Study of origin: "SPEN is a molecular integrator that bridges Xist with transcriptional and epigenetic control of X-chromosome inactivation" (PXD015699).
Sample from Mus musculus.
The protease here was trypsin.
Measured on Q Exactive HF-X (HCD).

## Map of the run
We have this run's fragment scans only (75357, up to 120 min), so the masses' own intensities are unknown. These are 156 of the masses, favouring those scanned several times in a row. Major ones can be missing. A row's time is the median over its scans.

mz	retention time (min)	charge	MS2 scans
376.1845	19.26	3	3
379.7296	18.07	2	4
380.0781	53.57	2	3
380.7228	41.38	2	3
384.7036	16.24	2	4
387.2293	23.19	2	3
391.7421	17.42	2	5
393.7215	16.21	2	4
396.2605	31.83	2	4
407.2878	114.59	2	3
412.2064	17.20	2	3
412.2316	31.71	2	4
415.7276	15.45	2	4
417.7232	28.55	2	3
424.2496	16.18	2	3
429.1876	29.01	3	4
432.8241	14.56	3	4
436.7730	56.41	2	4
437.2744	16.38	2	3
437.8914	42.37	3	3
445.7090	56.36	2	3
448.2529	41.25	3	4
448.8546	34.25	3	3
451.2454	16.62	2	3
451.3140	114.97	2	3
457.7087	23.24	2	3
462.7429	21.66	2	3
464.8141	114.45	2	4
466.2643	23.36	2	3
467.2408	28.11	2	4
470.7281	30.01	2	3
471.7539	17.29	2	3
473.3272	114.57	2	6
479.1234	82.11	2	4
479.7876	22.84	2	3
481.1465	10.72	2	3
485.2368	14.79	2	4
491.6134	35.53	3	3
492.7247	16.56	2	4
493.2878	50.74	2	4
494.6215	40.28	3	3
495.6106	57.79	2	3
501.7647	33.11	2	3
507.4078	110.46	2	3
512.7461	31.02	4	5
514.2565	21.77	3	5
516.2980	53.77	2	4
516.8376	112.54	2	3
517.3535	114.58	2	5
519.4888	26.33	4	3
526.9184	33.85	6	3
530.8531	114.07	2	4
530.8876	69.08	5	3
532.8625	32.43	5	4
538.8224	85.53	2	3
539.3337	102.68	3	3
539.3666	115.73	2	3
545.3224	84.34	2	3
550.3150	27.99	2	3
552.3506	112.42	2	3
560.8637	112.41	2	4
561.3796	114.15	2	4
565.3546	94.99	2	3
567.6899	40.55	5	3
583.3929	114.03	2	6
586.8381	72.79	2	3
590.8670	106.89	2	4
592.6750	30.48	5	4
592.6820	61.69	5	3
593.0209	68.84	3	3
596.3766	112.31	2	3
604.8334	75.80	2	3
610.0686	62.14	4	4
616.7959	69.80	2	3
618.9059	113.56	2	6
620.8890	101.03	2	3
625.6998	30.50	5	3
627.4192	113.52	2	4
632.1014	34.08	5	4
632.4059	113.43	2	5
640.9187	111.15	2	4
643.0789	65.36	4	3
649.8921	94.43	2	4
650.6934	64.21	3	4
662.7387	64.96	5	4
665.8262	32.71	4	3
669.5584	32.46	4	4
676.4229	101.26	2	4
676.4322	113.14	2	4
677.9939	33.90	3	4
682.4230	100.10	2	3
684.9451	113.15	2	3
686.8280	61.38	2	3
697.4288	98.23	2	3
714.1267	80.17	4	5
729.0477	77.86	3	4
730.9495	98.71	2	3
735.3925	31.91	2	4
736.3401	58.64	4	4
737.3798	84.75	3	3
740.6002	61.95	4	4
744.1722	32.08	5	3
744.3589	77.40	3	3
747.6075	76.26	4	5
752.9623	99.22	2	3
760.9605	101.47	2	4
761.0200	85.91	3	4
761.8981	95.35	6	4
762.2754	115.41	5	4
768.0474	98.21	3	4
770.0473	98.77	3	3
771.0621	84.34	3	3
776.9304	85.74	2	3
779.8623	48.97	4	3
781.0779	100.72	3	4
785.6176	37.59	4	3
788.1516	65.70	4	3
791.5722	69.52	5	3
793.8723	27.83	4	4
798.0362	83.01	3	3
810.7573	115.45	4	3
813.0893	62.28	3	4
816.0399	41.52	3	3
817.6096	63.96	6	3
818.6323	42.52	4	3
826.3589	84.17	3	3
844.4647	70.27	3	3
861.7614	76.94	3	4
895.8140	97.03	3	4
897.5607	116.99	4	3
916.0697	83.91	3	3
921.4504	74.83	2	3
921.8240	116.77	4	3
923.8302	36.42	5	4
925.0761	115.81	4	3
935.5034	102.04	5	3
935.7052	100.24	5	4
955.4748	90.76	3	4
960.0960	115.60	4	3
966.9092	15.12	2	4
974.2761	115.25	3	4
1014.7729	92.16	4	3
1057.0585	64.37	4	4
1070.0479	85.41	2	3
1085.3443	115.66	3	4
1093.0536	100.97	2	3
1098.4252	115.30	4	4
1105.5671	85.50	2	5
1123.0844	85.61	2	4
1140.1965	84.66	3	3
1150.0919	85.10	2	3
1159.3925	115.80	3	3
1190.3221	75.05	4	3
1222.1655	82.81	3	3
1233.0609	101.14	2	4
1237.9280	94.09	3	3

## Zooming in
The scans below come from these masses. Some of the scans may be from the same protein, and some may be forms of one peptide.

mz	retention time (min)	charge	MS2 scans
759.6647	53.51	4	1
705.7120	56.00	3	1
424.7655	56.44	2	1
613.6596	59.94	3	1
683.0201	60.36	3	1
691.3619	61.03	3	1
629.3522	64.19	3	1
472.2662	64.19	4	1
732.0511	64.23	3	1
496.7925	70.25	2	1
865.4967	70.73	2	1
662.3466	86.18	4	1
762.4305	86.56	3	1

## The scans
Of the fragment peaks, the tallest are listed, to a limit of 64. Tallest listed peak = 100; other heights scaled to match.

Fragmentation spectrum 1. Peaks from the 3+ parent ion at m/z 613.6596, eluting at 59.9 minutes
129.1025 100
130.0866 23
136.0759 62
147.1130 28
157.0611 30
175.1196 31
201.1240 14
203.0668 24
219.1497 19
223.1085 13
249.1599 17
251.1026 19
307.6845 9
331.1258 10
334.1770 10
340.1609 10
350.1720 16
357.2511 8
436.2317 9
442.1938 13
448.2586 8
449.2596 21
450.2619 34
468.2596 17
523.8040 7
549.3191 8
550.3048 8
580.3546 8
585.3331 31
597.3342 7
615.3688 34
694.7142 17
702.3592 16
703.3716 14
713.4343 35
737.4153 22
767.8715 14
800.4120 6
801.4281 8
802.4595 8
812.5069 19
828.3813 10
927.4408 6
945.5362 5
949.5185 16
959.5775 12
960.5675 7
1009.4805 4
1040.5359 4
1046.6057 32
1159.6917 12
Ions assigned: y1-H2O = 129.1025 | y1-NH3 = 130.0866 | imm. Y = 136.0759 | y1 = 147.1130 | b2 = 203.0668 | y5(2+) = 307.6845 | b3 = 331.1258 | internal SFV = 334.1770 | internal PNQ = 340.1609 | internal SYV = 350.1720 | internal PNQK = 468.2596 | y9(2+) = 523.8040 | y10(2+) = 580.3546 | y5-NH3 = 597.3342 | y6 = 713.4343 | y7 = 812.5069 | y8 = 959.5775 | b9-H2O = 1009.4805 | y9 = 1046.6057 | y10 = 1159.6917
Proposed peptide: SDQSYVISFVVPNQKK (confidence 0.99)

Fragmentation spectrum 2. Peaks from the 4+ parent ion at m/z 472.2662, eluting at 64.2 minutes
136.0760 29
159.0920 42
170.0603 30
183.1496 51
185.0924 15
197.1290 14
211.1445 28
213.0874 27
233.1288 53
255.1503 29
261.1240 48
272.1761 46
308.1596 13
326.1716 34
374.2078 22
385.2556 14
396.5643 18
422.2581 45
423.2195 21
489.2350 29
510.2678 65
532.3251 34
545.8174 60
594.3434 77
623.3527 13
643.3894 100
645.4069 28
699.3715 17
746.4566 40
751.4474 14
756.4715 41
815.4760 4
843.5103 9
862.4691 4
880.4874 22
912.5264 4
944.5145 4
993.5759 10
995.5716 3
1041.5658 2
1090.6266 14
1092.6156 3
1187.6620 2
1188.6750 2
Ions assigned: imm. Y = 136.0760 | a2 = 185.0924 | b2 = 213.0874 | b3-H2O = 308.1596 | b3 = 326.1716 | internal IPY = 374.2078 | y10(3+) = 396.5643 | b4 = 423.2195 | y4 = 510.2678 | y9(2+) = 545.8174 | y10(2+) = 594.3434 | y5 = 623.3527 | b6 = 699.3715 | y6 = 751.4474 | y7 = 880.4874 | y8 = 993.5759 | y9 = 1090.6266
Proposed peptide: DPIPYLPPLEKLPHEK (confidence 0.99)

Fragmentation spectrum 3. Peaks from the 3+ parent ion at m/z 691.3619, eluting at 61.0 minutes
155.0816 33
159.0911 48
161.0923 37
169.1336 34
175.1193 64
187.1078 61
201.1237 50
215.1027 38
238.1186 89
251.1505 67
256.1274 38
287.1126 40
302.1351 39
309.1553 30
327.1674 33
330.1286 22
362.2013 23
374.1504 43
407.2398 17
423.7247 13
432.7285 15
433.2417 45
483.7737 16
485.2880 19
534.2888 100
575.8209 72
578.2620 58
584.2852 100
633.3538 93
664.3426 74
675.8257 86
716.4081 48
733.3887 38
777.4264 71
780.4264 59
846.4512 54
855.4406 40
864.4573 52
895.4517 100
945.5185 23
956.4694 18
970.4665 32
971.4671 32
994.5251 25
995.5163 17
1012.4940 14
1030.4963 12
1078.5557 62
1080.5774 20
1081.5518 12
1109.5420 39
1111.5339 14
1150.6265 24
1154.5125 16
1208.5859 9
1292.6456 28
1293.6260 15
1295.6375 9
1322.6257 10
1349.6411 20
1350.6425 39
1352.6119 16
Ions assigned: internal SVD = 302.1351 | internal DVD = 330.1286 | y3 = 362.2013 | b4 = 407.2398 | b8-H2O(2+) = 423.7247 | b8(2+) = 432.7285 | y4 = 433.2417 | y5 = 534.2888 | y6 = 633.3538 | b6 = 664.3426 | b7 = 777.4264 | y7 = 780.4264 | b8-H2O = 846.4512 | b8 = 864.4573 | y8 = 895.4517 | b9-H2O = 945.5185 | y9 = 994.5251 | b10 = 1078.5557 | y10 = 1109.5420 | b12 = 1292.6456 | y12 = 1295.6375
Proposed peptide: VLHGQEISVDVDFVTAQSK (confidence 0.99)

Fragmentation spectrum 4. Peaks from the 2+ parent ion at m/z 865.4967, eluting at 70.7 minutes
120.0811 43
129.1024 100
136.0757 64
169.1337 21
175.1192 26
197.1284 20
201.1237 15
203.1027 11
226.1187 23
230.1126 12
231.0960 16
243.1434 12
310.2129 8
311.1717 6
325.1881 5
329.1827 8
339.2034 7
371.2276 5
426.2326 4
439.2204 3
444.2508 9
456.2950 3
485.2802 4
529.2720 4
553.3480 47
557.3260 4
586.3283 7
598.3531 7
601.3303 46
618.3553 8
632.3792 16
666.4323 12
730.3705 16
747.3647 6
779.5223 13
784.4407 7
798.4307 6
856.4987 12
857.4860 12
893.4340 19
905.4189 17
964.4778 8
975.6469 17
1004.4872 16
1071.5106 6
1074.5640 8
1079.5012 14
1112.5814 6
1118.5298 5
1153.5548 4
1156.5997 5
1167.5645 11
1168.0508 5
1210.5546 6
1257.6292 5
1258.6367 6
Ions assigned: no assignments
Proposed peptide: no peptide assigned

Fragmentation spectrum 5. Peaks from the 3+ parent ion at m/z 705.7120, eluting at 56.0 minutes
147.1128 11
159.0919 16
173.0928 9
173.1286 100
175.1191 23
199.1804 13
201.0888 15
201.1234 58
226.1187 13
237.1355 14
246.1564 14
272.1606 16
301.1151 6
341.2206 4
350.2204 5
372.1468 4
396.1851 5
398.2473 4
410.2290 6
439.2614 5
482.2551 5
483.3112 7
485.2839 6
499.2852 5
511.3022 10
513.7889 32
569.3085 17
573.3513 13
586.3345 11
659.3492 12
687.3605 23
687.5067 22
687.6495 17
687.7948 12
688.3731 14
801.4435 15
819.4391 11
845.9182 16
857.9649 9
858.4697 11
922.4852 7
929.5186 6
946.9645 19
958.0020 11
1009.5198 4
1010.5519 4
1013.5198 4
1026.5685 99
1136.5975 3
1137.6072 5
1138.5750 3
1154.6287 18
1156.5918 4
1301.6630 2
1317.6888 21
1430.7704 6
Ions assigned: internal AE-CO = 173.0928 | a2 = 173.1286 | y1 = 175.1191 | internal AE = 201.0888 | b2 = 201.1234 | internal QP = 226.1187 | y2 = 246.1564 | b3 = 272.1606 | internal EGN = 301.1151 | internal NLL = 341.2206 | y4-NH3 = 485.2839 | y9(2+) = 513.7889 | y10-NH3(2+) = 569.3085 | y5 = 573.3513 | y11(2+) = 659.3492 | y6 = 688.3731 | y15(2+) = 857.9649 | y15(2+)+i = 858.4697 | y16(2+) = 922.4852 | y8 = 929.5186 | y17(2+) = 958.0020 | y9 = 1026.5685 | y10-NH3 = 1137.6072 | y10 = 1154.6287 | y11 = 1317.6888 | y12 = 1430.7704
Proposed peptide: SLAEGNLLYQPQLDAQKAR (confidence 0.99)

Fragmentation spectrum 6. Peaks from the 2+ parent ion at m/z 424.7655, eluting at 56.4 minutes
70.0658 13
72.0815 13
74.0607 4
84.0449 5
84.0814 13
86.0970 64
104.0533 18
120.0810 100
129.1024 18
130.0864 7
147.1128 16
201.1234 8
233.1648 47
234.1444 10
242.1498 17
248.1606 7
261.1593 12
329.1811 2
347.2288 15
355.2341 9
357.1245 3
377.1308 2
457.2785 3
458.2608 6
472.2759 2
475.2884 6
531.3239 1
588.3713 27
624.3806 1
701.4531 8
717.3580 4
Ions assigned: imm. Q-NH3 = 84.0449 | imm. K-NH3 = 84.0814 | imm. L/I = 86.0970 | imm. F = 120.0810 | y1-H2O = 129.1024 | y1-NH3 = 130.0864 | y1 = 147.1128 | internal LS = 201.1234 | a2 = 233.1648 | y2 = 234.1444 | internal IQ = 242.1498 | b2 = 261.1593 | internal QLS = 329.1811 | y3 = 347.2288 | internal LIQ = 355.2341 | y4-H2O = 457.2785 | y4-NH3 = 458.2608 | y4 = 475.2884 | y5 = 588.3713 | y6 = 701.4531
Proposed peptide: FLIQLSK (confidence 0.98)

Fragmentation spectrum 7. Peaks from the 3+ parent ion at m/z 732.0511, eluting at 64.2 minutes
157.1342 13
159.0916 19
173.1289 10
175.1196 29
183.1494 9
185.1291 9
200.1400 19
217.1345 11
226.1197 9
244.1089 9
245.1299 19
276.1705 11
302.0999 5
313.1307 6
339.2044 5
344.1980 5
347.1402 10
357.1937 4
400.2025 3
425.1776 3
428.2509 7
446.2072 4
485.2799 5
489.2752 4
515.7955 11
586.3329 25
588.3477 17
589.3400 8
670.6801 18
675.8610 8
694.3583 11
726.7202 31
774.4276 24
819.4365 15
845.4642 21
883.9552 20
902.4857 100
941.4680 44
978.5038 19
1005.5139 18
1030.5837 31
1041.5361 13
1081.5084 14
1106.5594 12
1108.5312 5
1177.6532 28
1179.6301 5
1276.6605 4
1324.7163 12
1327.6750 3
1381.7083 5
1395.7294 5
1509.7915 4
Ions assigned: a2 = 157.1342 | imm. W = 159.0916 | y1 = 175.1196 | b2 = 185.1291 | internal AK = 200.1400 | internal FK = 276.1705 | internal DEG = 302.0999 | b8(2+) = 400.2025 | b4 = 428.2509 | y9(2+) = 515.7955 | y5 = 588.3477 | y18(3+) = 670.6801 | y19(3+) = 694.3583 | y6 = 774.4276 | y15(2+) = 819.4365 | y7 = 845.4642 | y16(2+) = 883.9552 | y8 = 902.4857 | y17(2+) = 941.4680 | y18(2+) = 1005.5139 | y9 = 1030.5837 | y10 = 1177.6532 | y11 = 1324.7163 | y13 = 1509.7915
Proposed peptide: IAKDEGANAFFKGAWSNVLR (confidence 0.99)

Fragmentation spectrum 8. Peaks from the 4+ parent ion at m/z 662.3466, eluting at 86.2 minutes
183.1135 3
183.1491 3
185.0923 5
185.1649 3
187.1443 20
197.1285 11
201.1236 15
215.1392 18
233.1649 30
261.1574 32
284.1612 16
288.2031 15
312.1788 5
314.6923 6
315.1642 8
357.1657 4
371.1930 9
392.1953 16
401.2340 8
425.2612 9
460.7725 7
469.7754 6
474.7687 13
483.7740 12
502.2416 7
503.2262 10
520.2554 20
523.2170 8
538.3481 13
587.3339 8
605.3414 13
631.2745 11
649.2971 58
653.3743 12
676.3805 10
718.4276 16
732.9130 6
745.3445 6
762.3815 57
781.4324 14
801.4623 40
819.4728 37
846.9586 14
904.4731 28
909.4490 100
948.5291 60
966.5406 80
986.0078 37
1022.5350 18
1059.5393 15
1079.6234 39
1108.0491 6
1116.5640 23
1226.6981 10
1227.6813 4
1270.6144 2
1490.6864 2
Ions assigned: a2 = 187.1443 | b2-H2O = 197.1285 | b2 = 215.1392 | b3-H2O = 284.1612 | y2 = 312.1788 | internal SIN = 315.1642 | y3 = 425.2612 | y4 = 538.3481 | y5 = 653.3743 | y11(2+) = 676.3805 | y12(2+) = 732.9130 | y6 = 781.4324 | y14(2+) = 846.9586 | y15(2+) = 904.4731 | y16(2+) = 986.0078 | y17(2+) = 1059.5393 | y18-NH3(2+) = 1108.0491 | y18(2+) = 1116.5640
Proposed peptide: LTSINFYDNNISRDVLQDLLHR (confidence 0.99)

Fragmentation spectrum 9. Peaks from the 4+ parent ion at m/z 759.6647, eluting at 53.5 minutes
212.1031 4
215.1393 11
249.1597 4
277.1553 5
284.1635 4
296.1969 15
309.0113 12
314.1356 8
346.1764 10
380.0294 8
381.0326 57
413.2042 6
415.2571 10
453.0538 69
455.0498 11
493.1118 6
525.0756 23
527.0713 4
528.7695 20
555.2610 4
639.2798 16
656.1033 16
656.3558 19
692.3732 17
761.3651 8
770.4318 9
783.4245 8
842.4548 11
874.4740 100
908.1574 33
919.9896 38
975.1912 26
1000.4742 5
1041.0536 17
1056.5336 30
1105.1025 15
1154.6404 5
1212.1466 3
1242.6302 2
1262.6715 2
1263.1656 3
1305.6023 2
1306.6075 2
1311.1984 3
Ions assigned: no assignments
Proposed peptide: not identified

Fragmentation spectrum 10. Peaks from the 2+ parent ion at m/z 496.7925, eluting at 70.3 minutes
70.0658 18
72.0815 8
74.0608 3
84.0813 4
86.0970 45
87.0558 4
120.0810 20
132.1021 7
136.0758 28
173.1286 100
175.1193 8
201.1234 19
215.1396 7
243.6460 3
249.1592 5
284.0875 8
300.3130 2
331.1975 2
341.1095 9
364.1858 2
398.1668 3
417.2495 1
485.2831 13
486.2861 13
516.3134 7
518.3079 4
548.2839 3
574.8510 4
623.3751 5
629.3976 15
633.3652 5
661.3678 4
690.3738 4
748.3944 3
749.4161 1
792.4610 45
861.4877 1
Ions assigned: imm. L/I = 86.0970 | y1 = 132.1021 | imm. Y = 136.0758 | a2 = 173.1286 | b2 = 201.1234 | b3 = 364.1858 | y4 = 516.3134 | internal YIRD = 548.2839 | y5 = 629.3976 | b5 = 633.3652 | b6 = 748.3944 | y6 = 792.4610 | b7 = 861.4877
Proposed peptide: SLYIRDLL (confidence 0.99)

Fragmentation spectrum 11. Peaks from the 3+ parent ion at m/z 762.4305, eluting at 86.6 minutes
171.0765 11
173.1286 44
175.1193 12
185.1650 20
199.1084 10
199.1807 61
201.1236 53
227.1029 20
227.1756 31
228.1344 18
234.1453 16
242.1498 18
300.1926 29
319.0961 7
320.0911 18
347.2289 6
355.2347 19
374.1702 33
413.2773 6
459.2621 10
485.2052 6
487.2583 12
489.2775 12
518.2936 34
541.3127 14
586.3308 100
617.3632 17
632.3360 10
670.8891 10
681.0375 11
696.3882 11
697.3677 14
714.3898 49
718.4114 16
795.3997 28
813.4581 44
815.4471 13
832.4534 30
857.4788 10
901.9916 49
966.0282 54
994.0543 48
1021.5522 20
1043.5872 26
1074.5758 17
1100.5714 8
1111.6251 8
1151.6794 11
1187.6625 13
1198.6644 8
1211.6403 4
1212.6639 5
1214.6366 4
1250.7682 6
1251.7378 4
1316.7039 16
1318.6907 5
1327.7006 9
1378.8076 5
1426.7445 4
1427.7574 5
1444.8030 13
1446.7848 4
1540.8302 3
Ions assigned: a2 = 199.1807 | b2 = 227.1756 | y2 = 234.1453 | y3 = 347.2289 | b3 = 355.2347 | internal PEF = 374.1702 | internal PEFI = 487.2583 | y5 = 518.2936 | y6 = 617.3632 | y13-NH3(2+) = 714.3898 | y7 = 718.4114 | y8 = 832.4534 | y17(2+) = 966.0282 | y18-NH3(2+) = 1021.5522 | y10 = 1074.5758 | y11 = 1187.6625 | y12 = 1316.7039 | y13 = 1444.8030
Proposed peptide: LLQPEFIKELELNTVGNLSK (confidence 0.99)

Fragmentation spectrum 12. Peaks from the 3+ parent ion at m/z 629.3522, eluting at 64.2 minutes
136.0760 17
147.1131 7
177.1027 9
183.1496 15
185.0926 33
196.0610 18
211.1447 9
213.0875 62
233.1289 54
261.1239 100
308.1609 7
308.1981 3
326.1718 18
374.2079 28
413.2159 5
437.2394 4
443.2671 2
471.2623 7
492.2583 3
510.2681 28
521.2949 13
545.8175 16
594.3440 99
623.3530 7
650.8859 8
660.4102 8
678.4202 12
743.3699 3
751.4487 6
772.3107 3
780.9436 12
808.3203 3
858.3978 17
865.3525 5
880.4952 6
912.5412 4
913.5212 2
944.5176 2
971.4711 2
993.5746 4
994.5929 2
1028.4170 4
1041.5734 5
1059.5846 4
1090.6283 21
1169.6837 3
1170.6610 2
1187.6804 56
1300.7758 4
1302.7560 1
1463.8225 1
The same neutral mass as scan 2, in a different charge state and at about the same time. Shared peaks include scan 2's y4, y5, y6, y7, y8, y9, y9(2+) and y10(2+).
Ions assigned: imm. Y = 136.0760 | y1 = 147.1131 | internal PI-CO = 183.1496 | a2 = 185.0926 | internal PI = 211.1447 | b2 = 213.0875 | internal PY-CO = 233.1289 | internal PY = 261.1239 | b3-H2O = 308.1609 | internal PIP = 308.1981 | b3 = 326.1718 | internal IPY = 374.2079 | y3 = 413.2159 | internal PPLE = 437.2394 | internal PIPY = 471.2623 | y4-H2O = 492.2583 | y4 = 510.2681 | y9(2+) = 545.8175 | y10(2+) = 594.3440 | y5 = 623.3530 | y11(2+) = 650.8859 | internal PPLEKL = 678.4202 | y6 = 751.4487 | y13(2+) = 780.9436 | y7 = 880.4952 | y8 = 993.5746 | y9 = 1090.6283 | y10-NH3 = 1170.6610 | y10 = 1187.6804 | y11 = 1300.7758 | y12 = 1463.8225
Proposed peptide: DPIPYLPPLEKLPHEK (confidence 0.99)

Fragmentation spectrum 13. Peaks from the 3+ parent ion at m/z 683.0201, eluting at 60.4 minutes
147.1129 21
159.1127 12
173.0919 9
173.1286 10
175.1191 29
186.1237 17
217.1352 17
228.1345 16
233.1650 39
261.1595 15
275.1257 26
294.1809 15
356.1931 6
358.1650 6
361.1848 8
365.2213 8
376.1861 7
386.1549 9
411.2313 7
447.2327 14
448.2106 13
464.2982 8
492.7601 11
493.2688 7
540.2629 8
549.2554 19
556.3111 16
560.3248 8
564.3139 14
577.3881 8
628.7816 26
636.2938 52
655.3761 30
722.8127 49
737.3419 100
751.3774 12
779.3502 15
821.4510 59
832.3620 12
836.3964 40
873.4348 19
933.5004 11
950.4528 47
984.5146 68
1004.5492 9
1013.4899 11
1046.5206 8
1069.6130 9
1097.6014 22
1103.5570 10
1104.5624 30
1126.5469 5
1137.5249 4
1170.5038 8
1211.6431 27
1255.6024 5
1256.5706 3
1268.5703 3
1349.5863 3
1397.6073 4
Ions assigned: y1 = 175.1191 | internal IN = 228.1345 | y3 = 361.1848 | b7(2+) = 411.2313 | y4 = 448.2106 | b4 = 464.2982 | b8(2+) = 492.7601 | b5 = 577.3881 | y6 = 636.2938 | y7 = 737.3419 | b7 = 821.4510 | y9 = 950.4528 | b8 = 984.5146 | y10-NH3 = 1046.5206 | b9 = 1097.6014 | b10 = 1211.6431
Proposed peptide: RPPILEDYINVTSTSGER (confidence 0.99)

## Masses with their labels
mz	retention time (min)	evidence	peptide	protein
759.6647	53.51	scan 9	unknown	-
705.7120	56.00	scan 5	SLAEGNLLYQPQLDAQKAR	Vps37b
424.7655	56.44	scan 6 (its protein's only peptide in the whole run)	FLIQLSK	Fanci (rests on one peptide)
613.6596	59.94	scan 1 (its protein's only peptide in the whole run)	SDQSYVISFVVPNQKK	Acsl4 (rests on one peptide)
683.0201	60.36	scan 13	RPPILEDYINVTSTSGER	Chtf18
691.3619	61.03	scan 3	VLHGQEISVDVDFVTAQSK	Zfc3h1
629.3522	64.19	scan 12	DPIPYLPPLEKLPHEK	Snrnp70
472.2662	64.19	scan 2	DPIPYLPPLEKLPHEK	Snrnp70
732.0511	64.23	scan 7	IAKDEGANAFFKGAWSNVLR	Slc25a4
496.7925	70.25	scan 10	SLYIRDLL	Chtf18
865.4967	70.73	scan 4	unknown	-
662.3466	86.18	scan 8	LTSINFYDNNISRDVLQDLLHR	Pramel30
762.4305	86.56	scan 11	LLQPEFIKELELNTVGNLSK	Pramel30

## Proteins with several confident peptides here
- Scans 8 and 11: 2 peptides of PRAME like 30 (Pramel30, L7MU96). These scans cover residues 199-218 and 377-398 of its 475 residues.
- Scans 10 and 13: 2 peptides of Chromosome transmission fidelity protein 18 homolog (Chtf18, Q8BIW9). These scans cover residues 166-183 and 962-969 of its 969 residues.